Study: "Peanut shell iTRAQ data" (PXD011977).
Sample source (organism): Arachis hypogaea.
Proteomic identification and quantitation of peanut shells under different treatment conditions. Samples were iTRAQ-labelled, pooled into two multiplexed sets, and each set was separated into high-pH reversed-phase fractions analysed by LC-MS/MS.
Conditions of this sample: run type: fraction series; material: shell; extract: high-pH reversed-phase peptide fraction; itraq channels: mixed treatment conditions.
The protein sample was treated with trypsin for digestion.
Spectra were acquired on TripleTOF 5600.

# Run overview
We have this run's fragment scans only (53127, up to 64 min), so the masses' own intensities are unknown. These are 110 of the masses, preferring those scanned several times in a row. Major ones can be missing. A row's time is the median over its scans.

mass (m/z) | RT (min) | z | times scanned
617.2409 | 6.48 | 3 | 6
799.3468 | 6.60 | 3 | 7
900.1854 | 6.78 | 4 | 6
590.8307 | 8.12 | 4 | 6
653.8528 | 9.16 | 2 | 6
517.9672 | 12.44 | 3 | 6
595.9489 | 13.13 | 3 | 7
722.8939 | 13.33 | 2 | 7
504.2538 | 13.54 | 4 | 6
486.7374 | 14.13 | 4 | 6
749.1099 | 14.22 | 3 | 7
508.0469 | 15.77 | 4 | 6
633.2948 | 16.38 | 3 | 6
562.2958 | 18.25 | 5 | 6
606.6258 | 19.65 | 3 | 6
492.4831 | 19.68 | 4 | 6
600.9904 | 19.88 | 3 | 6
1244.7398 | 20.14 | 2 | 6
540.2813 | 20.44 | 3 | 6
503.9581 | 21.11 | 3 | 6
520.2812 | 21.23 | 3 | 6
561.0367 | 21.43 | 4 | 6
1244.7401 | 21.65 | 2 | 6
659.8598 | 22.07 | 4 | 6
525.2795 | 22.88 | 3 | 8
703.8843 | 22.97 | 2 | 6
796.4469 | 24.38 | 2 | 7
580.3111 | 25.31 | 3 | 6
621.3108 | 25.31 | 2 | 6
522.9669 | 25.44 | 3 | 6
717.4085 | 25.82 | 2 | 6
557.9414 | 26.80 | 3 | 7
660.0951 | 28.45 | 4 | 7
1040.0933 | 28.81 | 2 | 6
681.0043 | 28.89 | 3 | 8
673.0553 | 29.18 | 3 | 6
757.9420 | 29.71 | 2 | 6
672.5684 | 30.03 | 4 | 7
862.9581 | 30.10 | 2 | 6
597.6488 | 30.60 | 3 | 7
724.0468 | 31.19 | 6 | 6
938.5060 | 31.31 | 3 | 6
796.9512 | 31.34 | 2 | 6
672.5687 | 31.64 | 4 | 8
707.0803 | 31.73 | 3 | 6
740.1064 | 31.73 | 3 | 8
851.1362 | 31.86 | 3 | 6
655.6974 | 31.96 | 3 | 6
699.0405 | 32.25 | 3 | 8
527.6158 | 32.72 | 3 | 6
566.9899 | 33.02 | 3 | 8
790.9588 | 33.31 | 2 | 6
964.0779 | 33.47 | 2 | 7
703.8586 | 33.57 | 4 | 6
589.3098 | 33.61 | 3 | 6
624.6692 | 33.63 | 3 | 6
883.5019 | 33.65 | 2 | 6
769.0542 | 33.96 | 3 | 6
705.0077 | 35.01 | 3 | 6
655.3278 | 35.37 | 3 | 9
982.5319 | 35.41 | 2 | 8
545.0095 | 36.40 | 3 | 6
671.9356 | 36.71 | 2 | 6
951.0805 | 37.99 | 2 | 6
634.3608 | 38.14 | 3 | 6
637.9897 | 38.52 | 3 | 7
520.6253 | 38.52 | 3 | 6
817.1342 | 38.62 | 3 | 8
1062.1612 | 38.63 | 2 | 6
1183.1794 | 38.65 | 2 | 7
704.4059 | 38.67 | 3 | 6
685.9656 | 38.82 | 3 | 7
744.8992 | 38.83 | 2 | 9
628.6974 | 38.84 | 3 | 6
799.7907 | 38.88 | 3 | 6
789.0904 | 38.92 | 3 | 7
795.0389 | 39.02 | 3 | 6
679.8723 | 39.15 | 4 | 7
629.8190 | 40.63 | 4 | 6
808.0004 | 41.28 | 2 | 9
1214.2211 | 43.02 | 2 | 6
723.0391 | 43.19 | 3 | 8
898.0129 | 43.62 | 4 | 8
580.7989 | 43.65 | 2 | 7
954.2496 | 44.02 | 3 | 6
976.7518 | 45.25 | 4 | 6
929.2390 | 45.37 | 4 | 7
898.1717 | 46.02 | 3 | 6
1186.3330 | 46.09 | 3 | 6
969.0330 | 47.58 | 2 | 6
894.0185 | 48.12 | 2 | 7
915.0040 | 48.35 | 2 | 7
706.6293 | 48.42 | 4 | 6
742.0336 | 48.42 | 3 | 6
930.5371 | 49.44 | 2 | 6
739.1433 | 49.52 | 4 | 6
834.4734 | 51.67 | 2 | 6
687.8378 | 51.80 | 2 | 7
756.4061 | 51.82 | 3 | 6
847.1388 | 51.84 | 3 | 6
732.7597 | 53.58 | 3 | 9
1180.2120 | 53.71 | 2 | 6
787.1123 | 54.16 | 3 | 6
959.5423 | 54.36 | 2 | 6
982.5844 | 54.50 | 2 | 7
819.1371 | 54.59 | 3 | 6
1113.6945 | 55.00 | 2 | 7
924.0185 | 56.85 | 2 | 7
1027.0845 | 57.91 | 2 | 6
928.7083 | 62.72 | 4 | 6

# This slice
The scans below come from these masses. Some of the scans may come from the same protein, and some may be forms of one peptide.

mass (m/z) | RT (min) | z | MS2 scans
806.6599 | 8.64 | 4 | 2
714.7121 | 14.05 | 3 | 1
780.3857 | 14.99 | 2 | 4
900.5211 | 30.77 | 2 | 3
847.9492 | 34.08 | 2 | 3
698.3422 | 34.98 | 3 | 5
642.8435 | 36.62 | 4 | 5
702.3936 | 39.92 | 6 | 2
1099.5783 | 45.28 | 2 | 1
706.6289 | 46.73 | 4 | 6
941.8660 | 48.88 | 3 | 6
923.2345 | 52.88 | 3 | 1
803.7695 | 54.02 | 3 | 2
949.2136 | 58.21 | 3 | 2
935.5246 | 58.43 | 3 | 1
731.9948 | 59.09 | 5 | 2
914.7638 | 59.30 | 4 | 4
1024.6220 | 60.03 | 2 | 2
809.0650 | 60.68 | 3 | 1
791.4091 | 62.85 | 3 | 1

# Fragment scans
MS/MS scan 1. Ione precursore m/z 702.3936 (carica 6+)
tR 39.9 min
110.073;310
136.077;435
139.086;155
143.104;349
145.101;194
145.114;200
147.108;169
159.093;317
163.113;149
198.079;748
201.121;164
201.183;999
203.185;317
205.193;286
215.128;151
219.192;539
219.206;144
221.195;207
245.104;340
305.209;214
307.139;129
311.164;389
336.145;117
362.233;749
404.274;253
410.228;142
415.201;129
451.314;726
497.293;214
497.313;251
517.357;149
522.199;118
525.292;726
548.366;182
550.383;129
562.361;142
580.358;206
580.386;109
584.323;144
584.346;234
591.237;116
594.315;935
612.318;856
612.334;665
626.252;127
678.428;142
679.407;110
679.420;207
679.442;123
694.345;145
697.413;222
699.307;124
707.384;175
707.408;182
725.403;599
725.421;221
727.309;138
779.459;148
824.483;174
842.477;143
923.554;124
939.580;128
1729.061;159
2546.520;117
Fragment matches: {"110.073": "immonium H", "136.077": "immonium Y", "159.093": "immonium W", "362.233": "b1", "451.314": "y1", "497.293": "a2", "525.292": "b2", "562.361": "y2-H2O", "580.358": "y2", "584.346": "a3", "594.315": "b3-H2O", "612.334": "b3", "678.428": "y13 3+", "679.420": "y3", "697.413": "a4", "707.408": "b4-H2O", "725.421": "b4", "824.483": "b5", "2546.520": "y17"}
Possible peptides: {"(+304.21)-GYSLVTSGTENHLVLWDLRPLGLTGNK(+304.21)VEK(+304.21)": 0.90}

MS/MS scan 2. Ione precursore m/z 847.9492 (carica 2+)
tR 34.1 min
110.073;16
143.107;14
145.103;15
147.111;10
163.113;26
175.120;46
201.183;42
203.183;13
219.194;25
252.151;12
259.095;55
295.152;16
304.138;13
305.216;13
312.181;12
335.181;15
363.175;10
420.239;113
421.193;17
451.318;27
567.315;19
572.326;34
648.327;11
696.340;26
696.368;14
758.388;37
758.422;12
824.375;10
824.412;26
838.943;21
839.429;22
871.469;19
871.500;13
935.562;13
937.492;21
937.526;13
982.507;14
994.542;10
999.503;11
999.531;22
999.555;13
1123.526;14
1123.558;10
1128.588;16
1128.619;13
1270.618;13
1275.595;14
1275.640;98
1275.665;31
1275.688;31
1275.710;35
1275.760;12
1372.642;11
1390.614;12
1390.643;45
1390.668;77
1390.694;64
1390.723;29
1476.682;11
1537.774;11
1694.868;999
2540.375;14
Fragment matches: {"110.073": "immonium H", "175.120": "y1", "295.152": "y2-NH3", "312.181": "y2", "420.239": "b1", "567.315": "b2", "572.326": "y4", "696.340": "b3", "758.388": "y6", "824.412": "b4", "838.943": "p-H2O 2+", "839.429": "p-NH3 2+", "871.469": "y7", "937.492": "b5", "982.507": "y8-NH3", "999.531": "y8", "1123.558": "b7", "1128.588": "y9", "1270.618": "b8", "1275.640": "y10", "1694.868": "p"}
Possible peptides: {"(+304.21)-DFEQIGEFLHR": 0.99}

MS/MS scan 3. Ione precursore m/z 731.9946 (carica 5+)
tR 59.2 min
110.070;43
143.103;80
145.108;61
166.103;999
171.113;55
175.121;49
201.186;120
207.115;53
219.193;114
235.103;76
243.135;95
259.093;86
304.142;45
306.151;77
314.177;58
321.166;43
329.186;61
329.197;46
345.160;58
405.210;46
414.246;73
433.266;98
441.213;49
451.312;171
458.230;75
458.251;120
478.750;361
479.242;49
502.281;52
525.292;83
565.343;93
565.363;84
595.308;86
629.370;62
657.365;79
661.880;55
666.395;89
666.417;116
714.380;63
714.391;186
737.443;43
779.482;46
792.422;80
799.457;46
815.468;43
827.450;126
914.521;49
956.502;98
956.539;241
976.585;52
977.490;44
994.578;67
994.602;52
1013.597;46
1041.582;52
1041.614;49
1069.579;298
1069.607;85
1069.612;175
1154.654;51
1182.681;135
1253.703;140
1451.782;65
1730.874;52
Fragment matches: {"110.070": "immonium H", "329.186": "b3 2+", "405.210": "internal SFAV", "414.246": "b5 2+", "433.266": "b1", "451.312": "y1", "478.750": "b6 2+", "565.363": "y2", "629.370": "a3", "657.365": "b3", "661.880": "b10-H2O 2+", "666.417": "y3", "714.380": "b4", "779.482": "y4", "792.422": "b12 2+", "956.502": "b6", "976.585": "y7-H2O", "994.578": "y7", "1069.607": "b7", "1182.681": "b8", "1253.703": "b9", "1451.782": "b11-H2O", "1730.874": "b13"}
Possible peptides: {"(+304.21)-QSHGIELIASENFTSFAVIEALGSALTNK(+304.21)": 0.99}

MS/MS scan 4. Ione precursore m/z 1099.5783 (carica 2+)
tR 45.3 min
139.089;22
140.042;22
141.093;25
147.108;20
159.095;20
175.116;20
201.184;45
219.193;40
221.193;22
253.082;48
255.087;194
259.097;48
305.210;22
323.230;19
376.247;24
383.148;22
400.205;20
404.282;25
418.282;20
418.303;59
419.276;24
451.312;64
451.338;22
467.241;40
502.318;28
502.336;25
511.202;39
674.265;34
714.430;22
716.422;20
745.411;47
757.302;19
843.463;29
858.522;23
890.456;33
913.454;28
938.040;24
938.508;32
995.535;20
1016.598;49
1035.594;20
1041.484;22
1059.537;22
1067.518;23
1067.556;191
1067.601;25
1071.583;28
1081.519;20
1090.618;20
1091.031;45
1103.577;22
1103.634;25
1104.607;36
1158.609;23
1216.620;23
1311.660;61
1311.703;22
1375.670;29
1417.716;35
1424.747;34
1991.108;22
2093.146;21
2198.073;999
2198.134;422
Fragment matches: {"175.116": "y1", "418.303": "b1", "714.430": "y6", "843.463": "y7", "1067.556": "p-CH4SO 2+", "1071.583": "y9", "1091.031": "p-NH3 2+", "1158.609": "y10", "1417.716": "y12"}
Possible peptides: {"(+304.21)-LM(+15.99)ESMQSVEEQVQALR": 0.80, "(+304.21)-LMESM(+15.99)QSVEEQVQALR": 0.10}
The fragments leave the site open.

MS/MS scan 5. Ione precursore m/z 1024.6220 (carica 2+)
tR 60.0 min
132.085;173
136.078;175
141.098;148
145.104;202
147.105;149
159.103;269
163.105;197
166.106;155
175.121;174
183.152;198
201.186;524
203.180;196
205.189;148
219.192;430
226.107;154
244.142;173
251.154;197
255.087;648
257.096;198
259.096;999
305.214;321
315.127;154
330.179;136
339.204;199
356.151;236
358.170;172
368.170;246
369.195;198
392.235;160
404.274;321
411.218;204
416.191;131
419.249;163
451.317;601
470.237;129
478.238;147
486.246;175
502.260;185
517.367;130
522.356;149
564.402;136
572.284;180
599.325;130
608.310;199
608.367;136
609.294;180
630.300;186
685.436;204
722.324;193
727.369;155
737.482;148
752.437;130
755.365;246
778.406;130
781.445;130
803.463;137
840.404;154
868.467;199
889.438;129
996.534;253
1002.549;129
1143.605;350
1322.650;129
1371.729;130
Fragment matches: {"305.214": "whole tag", "451.317": "y1", "564.402": "y2", "608.310": "b3", "868.467": "b5", "996.534": "b6", "1143.605": "b7"}
Possible peptides: {"(+304.21)-STDFLQFLLDLK(+304.21)": 0.70}

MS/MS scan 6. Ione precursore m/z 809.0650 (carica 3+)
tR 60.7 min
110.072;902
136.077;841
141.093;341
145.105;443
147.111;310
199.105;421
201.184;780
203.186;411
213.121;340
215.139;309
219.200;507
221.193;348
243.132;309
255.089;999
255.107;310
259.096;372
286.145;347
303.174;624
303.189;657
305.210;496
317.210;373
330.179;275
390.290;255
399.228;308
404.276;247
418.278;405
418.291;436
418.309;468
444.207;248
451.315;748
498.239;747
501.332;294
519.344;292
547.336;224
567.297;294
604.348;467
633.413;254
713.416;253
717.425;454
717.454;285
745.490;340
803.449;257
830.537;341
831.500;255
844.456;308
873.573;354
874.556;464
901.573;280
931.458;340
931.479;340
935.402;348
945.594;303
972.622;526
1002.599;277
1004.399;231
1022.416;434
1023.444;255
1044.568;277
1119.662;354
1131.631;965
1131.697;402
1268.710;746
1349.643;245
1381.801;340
Fragment matches: {"136.077": "immonium Y", "213.121": "b2", "286.145": "y2-NH3", "303.174": "y2", "444.207": "b5", "935.402": "y8", "1004.399": "y9-H2O", "1022.416": "y9", "1349.643": "y12"}
Possible peptides: {"(+42.01)-AVSGSDVAALYTLLSNSMNADQR": 0.90}

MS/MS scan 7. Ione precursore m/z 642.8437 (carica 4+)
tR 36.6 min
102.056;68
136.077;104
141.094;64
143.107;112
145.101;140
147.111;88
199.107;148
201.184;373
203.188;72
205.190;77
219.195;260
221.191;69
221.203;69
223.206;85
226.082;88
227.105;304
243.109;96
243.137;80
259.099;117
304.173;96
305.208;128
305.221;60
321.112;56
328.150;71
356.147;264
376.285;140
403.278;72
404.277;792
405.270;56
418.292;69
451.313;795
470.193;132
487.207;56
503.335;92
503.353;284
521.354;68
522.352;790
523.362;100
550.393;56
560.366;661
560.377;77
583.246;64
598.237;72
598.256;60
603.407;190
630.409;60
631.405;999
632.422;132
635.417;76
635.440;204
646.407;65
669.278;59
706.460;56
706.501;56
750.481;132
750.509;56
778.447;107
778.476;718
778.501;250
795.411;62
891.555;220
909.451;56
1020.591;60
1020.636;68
Fragment matches: {"199.107": "internal TP", "243.109": "internal NQ", "305.208": "whole tag", "328.150": "internal TPE", "376.285": "a1", "404.277": "b1", "451.313": "y1", "503.353": "b2", "522.352": "y2", "560.366": "b3", "603.407": "a4", "631.405": "b4", "635.440": "y3", "669.278": "internal PEENQA", "706.460": "y4", "750.481": "a5", "778.476": "b5", "891.555": "b6", "1020.591": "b7"}
Possible peptides: {"(+304.21)-VVGAFLESGTPEENQAIAK(+304.21)": 0.99}

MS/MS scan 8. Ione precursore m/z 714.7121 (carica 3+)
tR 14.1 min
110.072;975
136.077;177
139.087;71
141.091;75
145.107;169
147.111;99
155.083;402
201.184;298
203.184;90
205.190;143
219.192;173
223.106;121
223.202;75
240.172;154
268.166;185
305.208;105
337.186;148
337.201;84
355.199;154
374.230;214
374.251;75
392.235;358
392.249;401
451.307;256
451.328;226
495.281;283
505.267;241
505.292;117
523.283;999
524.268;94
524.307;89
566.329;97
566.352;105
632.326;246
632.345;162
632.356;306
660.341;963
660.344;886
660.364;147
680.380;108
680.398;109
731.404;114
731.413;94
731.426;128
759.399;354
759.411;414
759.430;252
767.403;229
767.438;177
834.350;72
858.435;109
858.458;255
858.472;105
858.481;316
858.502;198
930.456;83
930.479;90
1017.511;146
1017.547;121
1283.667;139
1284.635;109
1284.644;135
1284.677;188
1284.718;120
Fragment matches: {"110.072": "immonium H", "136.077": "immonium Y", "268.166": "internal PGI", "355.199": "internal PGIS", "392.249": "b1", "495.281": "a2", "505.267": "b2-H2O", "523.283": "b2", "566.352": "y2", "632.345": "a3", "660.344": "b3", "680.380": "y3", "731.413": "a4", "759.411": "b4", "858.481": "b5", "930.479": "y5", "1017.511": "y6", "1284.677": "y9"}
Possible peptides: {"(+304.21)-SMHVVPGISYSNDK(+304.21)": 0.99}

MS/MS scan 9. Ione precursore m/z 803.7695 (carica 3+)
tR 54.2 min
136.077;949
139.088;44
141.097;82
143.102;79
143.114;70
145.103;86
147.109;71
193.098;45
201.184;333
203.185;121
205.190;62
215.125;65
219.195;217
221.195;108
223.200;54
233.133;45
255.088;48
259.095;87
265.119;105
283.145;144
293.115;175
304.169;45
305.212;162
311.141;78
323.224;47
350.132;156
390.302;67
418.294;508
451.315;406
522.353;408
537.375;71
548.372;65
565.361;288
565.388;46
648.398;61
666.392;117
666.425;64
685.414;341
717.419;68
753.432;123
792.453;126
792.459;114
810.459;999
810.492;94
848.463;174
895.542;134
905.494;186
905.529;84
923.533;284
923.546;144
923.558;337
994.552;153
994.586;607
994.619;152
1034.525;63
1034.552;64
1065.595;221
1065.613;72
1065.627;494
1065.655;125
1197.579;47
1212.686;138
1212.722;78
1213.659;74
Fragment matches: {"136.077": "immonium Y", "305.212": "whole tag", "350.132": "internal YEG", "390.302": "a1", "418.294": "b1", "451.315": "y1", "522.353": "y2", "537.375": "a2", "565.361": "b2", "648.398": "b3-H2O", "685.414": "y3", "753.432": "b4", "792.459": "b5-H2O", "810.459": "b5", "848.463": "y4", "905.494": "y5", "905.529": "b6-H2O", "923.546": "b6", "994.586": "b7", "1034.552": "y6", "1065.627": "b8", "1212.686": "b9"}
Possible peptides: {"(+304.21)-LFTSGIAAFYEGYYAK(+304.21)": 0.99}

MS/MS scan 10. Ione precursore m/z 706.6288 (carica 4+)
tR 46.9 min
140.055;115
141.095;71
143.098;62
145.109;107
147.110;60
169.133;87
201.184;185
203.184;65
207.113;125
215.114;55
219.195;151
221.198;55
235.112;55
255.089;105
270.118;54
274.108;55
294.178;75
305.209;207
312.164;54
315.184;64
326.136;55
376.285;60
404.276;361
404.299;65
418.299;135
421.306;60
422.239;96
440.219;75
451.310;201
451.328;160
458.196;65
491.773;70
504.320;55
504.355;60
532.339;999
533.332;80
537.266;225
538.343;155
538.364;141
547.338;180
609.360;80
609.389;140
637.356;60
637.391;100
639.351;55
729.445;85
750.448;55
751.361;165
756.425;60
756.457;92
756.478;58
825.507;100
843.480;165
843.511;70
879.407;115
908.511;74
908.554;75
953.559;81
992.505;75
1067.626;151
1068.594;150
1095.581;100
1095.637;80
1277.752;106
Fragment matches: {"294.178": "internal PPV", "305.209": "whole tag", "376.285": "a1", "404.276": "b1", "422.239": "y5 2+", "451.310": "y1", "532.339": "b2", "537.266": "internal PPVQD", "538.343": "y2", "609.389": "y3", "756.457": "y4", "825.507": "b5", "843.480": "y5", "953.559": "b6", "1068.594": "b7"}
Possible peptides: {"(+304.21)-VQPPVQDVDQLASEGLSFASK(+304.21)": 0.99}

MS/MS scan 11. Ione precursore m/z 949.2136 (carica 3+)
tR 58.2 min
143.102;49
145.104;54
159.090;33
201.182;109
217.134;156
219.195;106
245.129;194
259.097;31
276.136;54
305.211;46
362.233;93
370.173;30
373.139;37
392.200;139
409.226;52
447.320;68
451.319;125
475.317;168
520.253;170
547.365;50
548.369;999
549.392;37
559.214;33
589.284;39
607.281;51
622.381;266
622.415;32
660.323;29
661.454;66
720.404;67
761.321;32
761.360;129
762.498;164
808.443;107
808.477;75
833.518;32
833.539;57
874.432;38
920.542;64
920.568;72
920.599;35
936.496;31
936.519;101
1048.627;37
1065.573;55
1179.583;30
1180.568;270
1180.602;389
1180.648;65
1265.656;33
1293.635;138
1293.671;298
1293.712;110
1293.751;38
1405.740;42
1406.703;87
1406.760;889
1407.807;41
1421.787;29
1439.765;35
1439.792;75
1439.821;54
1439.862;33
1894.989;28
Fragment matches: {"159.090": "immonium W", "217.134": "internal PF-CO", "245.129": "internal PF", "276.136": "internal FQ", "305.211": "whole tag", "362.233": "b1", "447.320": "a2", "451.319": "y1", "475.317": "b2", "520.253": "internal PFFQ", "548.369": "y2", "559.214": "internal WQED", "622.381": "b3", "661.454": "y3", "720.404": "y10 2+", "762.498": "y4", "808.477": "b4", "833.539": "y5", "920.568": "y6", "936.519": "b5", "1048.627": "y7", "1065.573": "b6", "1180.602": "b7", "1293.671": "b8", "1406.760": "b9", "1421.787": "y10-H2O", "1439.821": "y10"}
Possible peptides: {"(+304.21)-GIFWQEDIIPFFQSATLPK(+304.21)": 0.99}

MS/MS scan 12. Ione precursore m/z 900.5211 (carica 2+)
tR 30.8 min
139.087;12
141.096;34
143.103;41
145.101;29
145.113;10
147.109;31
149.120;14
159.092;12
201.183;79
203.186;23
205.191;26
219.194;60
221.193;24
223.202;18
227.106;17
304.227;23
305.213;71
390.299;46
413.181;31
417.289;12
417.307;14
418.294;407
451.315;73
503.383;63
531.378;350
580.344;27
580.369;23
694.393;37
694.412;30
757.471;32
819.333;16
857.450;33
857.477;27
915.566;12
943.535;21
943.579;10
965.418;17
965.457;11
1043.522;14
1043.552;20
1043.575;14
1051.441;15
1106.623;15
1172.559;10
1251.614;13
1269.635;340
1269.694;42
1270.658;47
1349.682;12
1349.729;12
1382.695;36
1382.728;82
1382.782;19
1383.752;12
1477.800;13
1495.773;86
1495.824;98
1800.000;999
Fragment matches: {"159.092": "immonium W", "305.213": "whole tag", "390.299": "a1", "413.181": "internal PEW", "418.294": "b1", "451.315": "y1", "503.383": "a2", "531.378": "b2", "580.369": "y2", "694.412": "y3", "757.471": "b4", "819.333": "internal PEWYNE", "857.477": "y4", "1043.552": "y5", "1106.623": "b6", "1251.614": "y7-H2O", "1269.635": "y7", "1349.682": "b8", "1382.728": "y8"}
Possible peptides: {"(+304.21)-LLPEWYNEK(+304.21)": 0.99}

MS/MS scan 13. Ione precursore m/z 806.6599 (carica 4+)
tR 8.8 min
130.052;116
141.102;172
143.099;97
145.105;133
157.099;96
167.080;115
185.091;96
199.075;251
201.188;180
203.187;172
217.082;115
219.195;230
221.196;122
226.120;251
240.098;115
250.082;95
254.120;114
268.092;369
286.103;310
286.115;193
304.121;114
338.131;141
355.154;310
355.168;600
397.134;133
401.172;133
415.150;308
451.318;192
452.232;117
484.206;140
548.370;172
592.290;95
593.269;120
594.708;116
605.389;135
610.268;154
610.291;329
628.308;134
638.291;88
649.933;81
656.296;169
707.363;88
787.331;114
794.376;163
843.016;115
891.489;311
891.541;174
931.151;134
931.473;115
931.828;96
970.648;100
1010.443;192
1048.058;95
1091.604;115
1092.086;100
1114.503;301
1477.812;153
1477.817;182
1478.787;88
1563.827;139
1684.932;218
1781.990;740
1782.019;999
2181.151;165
Fragment matches: {"130.052": "b1", "217.082": "b2", "286.103": "b3-H2O", "415.150": "b4-H2O", "451.318": "y1", "484.206": "internal EPQE", "931.151": "y21 3+", "970.648": "y3", "1091.604": "y15 2+", "1782.019": "y11"}
Possible peptides: {"(+42.01)-SSSEPQEPSAPSSEPPSSDQSISK(+304.21)K(+304.21)": 0.90}

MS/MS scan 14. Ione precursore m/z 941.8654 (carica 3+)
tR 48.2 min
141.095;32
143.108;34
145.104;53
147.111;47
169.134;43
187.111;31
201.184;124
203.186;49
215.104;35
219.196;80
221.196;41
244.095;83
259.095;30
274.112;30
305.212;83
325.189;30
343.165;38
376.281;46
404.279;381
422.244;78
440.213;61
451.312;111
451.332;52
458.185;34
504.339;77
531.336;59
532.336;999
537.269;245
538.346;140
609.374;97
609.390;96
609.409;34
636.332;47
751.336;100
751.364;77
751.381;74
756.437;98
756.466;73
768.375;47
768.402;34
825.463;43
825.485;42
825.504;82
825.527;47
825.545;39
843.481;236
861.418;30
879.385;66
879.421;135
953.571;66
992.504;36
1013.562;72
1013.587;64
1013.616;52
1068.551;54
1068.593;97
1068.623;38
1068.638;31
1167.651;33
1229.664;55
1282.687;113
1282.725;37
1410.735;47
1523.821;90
Same neutral mass as scan 10, in a different charge state. The peaks in common include scan 10's b6, b7, y1, y2, y3, y4, y5 and y5 2+.
Fragment matches: {"305.212": "whole tag", "376.281": "a1", "404.279": "b1", "422.244": "y5 2+", "440.213": "internal PVQD", "451.312": "y1", "458.185": "internal QDVD", "504.339": "a2", "532.336": "b2", "538.346": "y2", "609.390": "y3", "636.332": "internal PPVQDV", "756.466": "y4", "825.485": "y5-H2O", "825.504": "b5", "843.481": "y5", "953.571": "b6", "1013.587": "y7", "1068.593": "b7", "1167.651": "b8", "1229.664": "y9", "1282.687": "b9", "1410.735": "b10", "1523.821": "b11"}
Possible peptides: {"(+304.21)-VQPPVQDVDQLASEGLSFASK(+304.21)": 0.99}

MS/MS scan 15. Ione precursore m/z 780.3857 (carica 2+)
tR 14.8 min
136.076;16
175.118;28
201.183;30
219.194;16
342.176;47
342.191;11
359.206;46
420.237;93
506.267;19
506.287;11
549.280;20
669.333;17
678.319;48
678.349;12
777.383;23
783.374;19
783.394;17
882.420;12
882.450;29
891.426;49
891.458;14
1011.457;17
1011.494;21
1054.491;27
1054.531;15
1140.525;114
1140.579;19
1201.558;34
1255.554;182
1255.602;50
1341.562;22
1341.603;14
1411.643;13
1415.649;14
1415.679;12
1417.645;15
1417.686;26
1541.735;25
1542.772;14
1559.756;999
Fragment matches: {"136.076": "immonium Y", "175.118": "y1", "342.176": "y3-NH3", "359.206": "y3", "420.237": "b1", "506.267": "y4", "549.280": "b2", "669.333": "y5", "678.319": "b3", "777.383": "b4", "783.374": "y6", "882.450": "y7", "891.426": "b5", "1011.494": "y8", "1054.491": "b6", "1140.525": "y9", "1201.558": "b7", "1559.756": "p"}
Possible peptides: {"(+304.21)-DEEVNYFPSR": 0.99}

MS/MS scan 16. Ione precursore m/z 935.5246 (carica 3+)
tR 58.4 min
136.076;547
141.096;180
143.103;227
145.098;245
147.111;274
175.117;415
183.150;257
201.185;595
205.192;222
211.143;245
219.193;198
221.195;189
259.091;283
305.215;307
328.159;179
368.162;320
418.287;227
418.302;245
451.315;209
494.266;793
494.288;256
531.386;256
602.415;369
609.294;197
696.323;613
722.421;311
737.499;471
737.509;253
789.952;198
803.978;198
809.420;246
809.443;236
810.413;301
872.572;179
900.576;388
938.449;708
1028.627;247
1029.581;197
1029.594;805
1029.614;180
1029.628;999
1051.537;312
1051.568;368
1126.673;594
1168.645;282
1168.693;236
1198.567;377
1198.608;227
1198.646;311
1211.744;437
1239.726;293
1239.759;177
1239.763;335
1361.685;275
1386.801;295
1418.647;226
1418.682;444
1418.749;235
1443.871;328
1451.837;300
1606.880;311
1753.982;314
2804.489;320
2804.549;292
Fragment matches: {"136.076": "immonium Y", "175.117": "y1", "368.162": "internal FGY", "494.266": "y4", "609.294": "y5", "696.323": "y6", "722.421": "b7 2+", "737.509": "b1", "809.420": "y7", "872.572": "a2", "900.576": "b2", "938.449": "y8", "1029.614": "b3", "1051.537": "y9", "1126.673": "b4", "1198.608": "y10", "1239.759": "b5", "1361.685": "y11", "1386.801": "b6", "1418.682": "y12", "1443.871": "b7", "1606.880": "b8", "1753.982": "b9", "2804.489": "p"}
Possible peptides: {"(+304.21)-K(+304.21)YEPLFGYFIELSDTAFR": 0.99}

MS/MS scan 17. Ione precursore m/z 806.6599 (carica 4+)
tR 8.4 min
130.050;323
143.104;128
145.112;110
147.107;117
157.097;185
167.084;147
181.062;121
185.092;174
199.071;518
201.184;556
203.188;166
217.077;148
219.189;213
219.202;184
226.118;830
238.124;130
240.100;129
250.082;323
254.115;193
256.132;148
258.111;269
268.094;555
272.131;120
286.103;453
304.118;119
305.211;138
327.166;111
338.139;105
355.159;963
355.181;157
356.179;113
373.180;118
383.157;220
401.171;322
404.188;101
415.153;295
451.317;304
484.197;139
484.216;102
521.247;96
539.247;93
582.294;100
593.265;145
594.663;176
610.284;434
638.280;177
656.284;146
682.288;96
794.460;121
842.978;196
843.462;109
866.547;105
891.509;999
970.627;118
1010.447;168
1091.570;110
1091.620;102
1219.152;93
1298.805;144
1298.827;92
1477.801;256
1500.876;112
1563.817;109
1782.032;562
Same precursor as scan 13 and at about the same time. Recurring here: scan 13's b1, y1 and y11.
Fragment matches: {"130.050": "b1", "199.071": "b2-H2O", "286.103": "b3-H2O", "304.118": "b3", "305.211": "whole tag", "355.159": "internal EPQ", "415.153": "b4-H2O", "451.317": "y1", "539.247": "internal PQEPS", "610.284": "internal PQEPSA", "794.460": "y9 2+", "842.978": "y10 2+", "891.509": "y11 2+", "1219.152": "y18 2+", "1298.827": "y6", "1500.876": "y8", "1782.032": "y11"}
Possible peptides: {"(+42.01)-SSSEPQEPSAPSSEPPSSDQSISK(+304.21)K(+304.21)": 0.90}

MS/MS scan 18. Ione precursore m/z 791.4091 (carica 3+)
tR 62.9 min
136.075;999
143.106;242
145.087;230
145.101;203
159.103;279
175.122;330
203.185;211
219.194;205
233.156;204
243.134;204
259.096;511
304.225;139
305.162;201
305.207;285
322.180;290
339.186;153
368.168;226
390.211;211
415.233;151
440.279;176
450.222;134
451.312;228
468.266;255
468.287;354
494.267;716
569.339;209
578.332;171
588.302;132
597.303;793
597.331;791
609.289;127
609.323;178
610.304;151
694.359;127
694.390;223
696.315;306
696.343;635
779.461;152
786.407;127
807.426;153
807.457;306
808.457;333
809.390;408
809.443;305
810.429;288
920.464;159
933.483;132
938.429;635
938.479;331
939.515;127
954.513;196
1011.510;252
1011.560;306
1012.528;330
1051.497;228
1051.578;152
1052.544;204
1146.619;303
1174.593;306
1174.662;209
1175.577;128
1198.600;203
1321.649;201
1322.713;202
Relative to scan 16, the neutral mass is about 432.35 Da lighter. Shared peaks include that scan's y1, y4, y5 and y10. Shifted by that mass: scan 16's b9 to 1321.649 (b8 here).
Fragment matches: {"136.075": "immonium Y", "175.122": "y1", "305.162": "y2-NH3", "305.207": "whole tag", "322.180": "y2", "415.233": "internal PLFG", "440.279": "a1", "468.266": "b1", "494.267": "y4", "597.303": "b2", "609.289": "y5", "694.359": "b3", "696.343": "y6", "807.457": "b4", "920.464": "y8-H2O", "954.513": "b5", "1011.560": "b6", "1174.593": "b7", "1198.600": "y10", "1321.649": "b8"}
Possible peptides: {"(+304.21)-YEPLFGYFIELSDTAFR": 0.99}

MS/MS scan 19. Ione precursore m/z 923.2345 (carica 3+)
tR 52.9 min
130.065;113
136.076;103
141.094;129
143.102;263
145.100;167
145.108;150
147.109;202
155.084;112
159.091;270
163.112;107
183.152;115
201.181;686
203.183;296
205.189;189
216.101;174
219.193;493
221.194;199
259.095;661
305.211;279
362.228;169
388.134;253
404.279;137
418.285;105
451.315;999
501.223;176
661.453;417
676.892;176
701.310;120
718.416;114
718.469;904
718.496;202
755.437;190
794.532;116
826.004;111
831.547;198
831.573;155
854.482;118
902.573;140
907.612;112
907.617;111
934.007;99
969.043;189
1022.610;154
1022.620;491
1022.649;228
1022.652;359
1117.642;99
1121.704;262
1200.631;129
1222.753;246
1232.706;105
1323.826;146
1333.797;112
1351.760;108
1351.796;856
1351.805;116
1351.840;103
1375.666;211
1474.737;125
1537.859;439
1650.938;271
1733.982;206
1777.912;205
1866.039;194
Fragment matches: {"159.091": "immonium W", "305.211": "whole tag", "362.228": "b1", "451.315": "y1", "661.453": "y3", "718.469": "y4", "794.532": "b2", "831.573": "y5", "907.617": "b3", "969.043": "b12 2+", "1022.649": "b4", "1121.704": "b5", "1222.753": "b6", "1333.797": "b7-H2O", "1351.805": "b7", "1537.859": "b8", "1650.938": "b9", "1733.982": "b10-H2O", "1866.039": "b11"}
Possible peptides: {"(+304.21)-GK(+304.21)LDVTEWLTNALGPLK(+304.21)": 0.99}

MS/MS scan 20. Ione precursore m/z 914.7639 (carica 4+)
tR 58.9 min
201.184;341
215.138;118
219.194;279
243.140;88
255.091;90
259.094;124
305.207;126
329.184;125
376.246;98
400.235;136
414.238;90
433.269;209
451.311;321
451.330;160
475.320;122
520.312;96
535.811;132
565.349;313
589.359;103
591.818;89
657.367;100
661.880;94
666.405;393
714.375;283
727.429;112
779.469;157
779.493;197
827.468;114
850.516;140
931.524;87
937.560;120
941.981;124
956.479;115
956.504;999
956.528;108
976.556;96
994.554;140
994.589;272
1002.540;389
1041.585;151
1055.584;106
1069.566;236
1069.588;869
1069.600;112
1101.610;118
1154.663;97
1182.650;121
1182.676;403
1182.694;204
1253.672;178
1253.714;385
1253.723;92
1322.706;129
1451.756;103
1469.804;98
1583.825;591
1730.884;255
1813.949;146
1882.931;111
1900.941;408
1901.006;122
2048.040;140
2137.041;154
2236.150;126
The same neutral mass as scan 3, in a different charge state and at about the same time. Recurring here: scan 3's b7, b8, b9, b13, y1, y3, y4 and y7.
Fragment matches: {"215.138": "internal LT", "329.184": "b3 2+", "414.238": "b5 2+", "433.269": "b1", "451.311": "y1", "520.312": "b2", "657.367": "b3", "661.880": "b10-H2O 2+", "666.405": "y3", "714.375": "b4", "779.493": "y4", "827.468": "b5", "850.516": "y5", "937.560": "y6", "956.504": "b6", "976.556": "y7-H2O", "994.589": "y7", "1069.600": "b7", "1182.676": "b8", "1253.714": "b9", "1322.706": "b22-H2O 2+", "1451.756": "b11-H2O", "1469.804": "b11", "1583.825": "b12", "1730.884": "b13", "1813.949": "b14-H2O", "1900.941": "b15-H2O", "2048.040": "b16-H2O", "2236.150": "b18"}
Possible peptides: {"(+304.21)-QSHGIELIASENFTSFAVIEALGSALTNK(+304.21)": 0.99}

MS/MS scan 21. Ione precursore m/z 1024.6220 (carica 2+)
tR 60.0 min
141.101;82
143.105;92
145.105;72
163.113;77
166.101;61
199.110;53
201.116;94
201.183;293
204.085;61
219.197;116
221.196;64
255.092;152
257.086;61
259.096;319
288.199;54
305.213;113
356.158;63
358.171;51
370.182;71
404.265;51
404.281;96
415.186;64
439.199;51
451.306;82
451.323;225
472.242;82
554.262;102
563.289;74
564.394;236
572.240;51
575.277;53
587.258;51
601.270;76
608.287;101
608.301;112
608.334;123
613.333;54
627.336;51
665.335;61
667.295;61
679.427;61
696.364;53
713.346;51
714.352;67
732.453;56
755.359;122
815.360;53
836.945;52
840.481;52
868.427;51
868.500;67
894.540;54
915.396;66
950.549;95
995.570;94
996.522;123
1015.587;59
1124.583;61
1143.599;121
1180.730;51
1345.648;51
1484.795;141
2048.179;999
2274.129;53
Fragment matches: {"305.213": "whole tag", "451.323": "y1", "564.394": "y2", "679.427": "y3", "996.522": "b6", "1015.587": "p-H2O 2+", "1143.599": "b7", "1180.730": "y7", "1484.795": "b10", "2048.179": "p"}
Possible peptides: {"(+304.21)-STDFLQFLLDLK(+304.21)": 0.85}

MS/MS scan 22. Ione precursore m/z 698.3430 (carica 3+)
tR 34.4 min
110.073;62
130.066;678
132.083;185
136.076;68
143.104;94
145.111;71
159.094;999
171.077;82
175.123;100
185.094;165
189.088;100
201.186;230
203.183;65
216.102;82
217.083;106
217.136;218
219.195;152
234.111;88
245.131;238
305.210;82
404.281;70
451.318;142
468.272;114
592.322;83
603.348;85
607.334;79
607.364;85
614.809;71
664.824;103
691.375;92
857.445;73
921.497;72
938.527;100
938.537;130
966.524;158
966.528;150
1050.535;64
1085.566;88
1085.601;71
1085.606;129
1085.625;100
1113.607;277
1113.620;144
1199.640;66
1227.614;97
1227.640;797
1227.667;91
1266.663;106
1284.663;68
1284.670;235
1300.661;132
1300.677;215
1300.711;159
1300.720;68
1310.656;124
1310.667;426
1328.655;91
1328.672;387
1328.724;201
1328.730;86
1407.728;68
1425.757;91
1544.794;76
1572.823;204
Fragment matches: {"136.076": "immonium Y", "159.094": "immonium W", "216.102": "y2-H2O", "217.083": "y2-NH3", "234.111": "y2", "468.272": "b1", "938.537": "a6", "966.528": "b6", "1085.606": "a7", "1113.607": "b7", "1227.640": "b8", "1310.667": "b9-H2O", "1328.672": "b9", "1407.728": "b10-H2O", "1425.757": "b10", "1572.823": "b11"}
Possible peptides: {"(+304.21)-YRPSSAFNTPFWTTN": 0.98}

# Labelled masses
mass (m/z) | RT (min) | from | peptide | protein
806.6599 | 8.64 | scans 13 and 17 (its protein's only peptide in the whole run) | (+42.01)-SSSEPQEPSAPSSEPPSSDQSISK(+304.21)K(+304.21) | aspartate--tRNA ligase (A0A445CWQ9) (rests on one peptide)
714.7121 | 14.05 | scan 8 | (+304.21)-SMHVVPGISYSNDK(+304.21) | Catalase (A0A445BRP0)
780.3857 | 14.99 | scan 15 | (+304.21)-DEEVNYFPSR | Catalase (A0A445BRP0)
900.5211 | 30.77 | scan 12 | (+304.21)-LLPEWYNEK(+304.21) | monodehydroascorbate reductase (NADH) (A0A445E7N6)
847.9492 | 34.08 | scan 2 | (+304.21)-DFEQIGEFLHR | Serine hydroxymethyltransferase (A0A0A6ZDR9)
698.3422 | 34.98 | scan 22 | (+304.21)-YRPSSAFNTPFWTTN | Catalase (A0A445BRP0)
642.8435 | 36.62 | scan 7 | (+304.21)-VVGAFLESGTPEENQAIAK(+304.21) | monodehydroascorbate reductase (NADH) (A0A445E7N6)
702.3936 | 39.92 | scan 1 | (+304.21)-GYSLVTSGTENHLVLWDLRPLGLTGNK(+304.21)VEK(+304.21) | Serine hydroxymethyltransferase (A0A0A6ZDR9)
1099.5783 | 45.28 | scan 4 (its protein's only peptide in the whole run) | (+304.21)-LM(+15.99)ESMQSVEEQVQALR (site uncertain) | Acyl-CoA-binding domain-containing protein (A0A444XRI9) (rests on one peptide)
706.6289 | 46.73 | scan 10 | (+304.21)-VQPPVQDVDQLASEGLSFASK(+304.21) | monodehydroascorbate reductase (NADH) (A0A445E7N6)
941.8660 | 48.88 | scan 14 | (+304.21)-VQPPVQDVDQLASEGLSFASK(+304.21) | monodehydroascorbate reductase (NADH) (A0A445E7N6)
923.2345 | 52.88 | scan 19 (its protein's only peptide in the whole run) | (+304.21)-GK(+304.21)LDVTEWLTNALGPLK(+304.21) | Alanine--tRNA ligase (A0A445A7V3) (rests on one peptide)
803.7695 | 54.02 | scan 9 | (+304.21)-LFTSGIAAFYEGYYAK(+304.21) | monodehydroascorbate reductase (NADH) (A0A445E7N6)
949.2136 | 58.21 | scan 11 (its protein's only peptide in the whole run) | (+304.21)-GIFWQEDIIPFFQSATLPK(+304.21) | UDP-arabinopyranose mutase (A0A445D5H5) (rests on one peptide)
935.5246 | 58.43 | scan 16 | (+304.21)-K(+304.21)YEPLFGYFIELSDTAFR | isoleucine--tRNA ligase (A0A445D7A9)
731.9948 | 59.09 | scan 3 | (+304.21)-QSHGIELIASENFTSFAVIEALGSALTNK(+304.21) | Serine hydroxymethyltransferase (A0A0A6ZDR9)
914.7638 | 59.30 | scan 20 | (+304.21)-QSHGIELIASENFTSFAVIEALGSALTNK(+304.21) | Serine hydroxymethyltransferase (A0A0A6ZDR9)
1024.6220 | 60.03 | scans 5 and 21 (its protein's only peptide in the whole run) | (+304.21)-STDFLQFLLDLK(+304.21) | Flavonoid 3'-monooxygenase (A0A445ERE2) (rests on one peptide)
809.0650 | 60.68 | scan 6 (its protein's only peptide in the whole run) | (+42.01)-AVSGSDVAALYTLLSNSMNADQR | Importin N-terminal domain-containing protein (A0A444ZJR3) (rests on one peptide)
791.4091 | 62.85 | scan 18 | (+304.21)-YEPLFGYFIELSDTAFR | isoleucine--tRNA ligase (A0A445D7A9)

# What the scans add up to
- Scans 1, 2, 3 and 20: 3 peptides of Serine hydroxymethyltransferase (A0A0A6ZDR9). These scans cover residues 30-58, 333-362 and 404-414 of its 471 residues.
- Scans 7, 9, 10, 12 and 14: 4 peptides of monodehydroascorbate reductase (NADH) (Ahy_A02g005596, A0A445E7N6). These scans cover residues 76-84, 201-216, 390-408 and 412-432 of its 433 residues.
- Scans 8, 15 and 22: 3 peptides of Catalase (Ahy_A08g037744, A0A445BRP0). These scans cover residues 6-20, 325-338 and 386-395 of its 491 residues.
- Scans 16 and 18: 2 peptides of isoleucine--tRNA ligase (Ahy_A05g024756, A0A445D7A9). These scans cover residues 322-339 of its 1195 residues.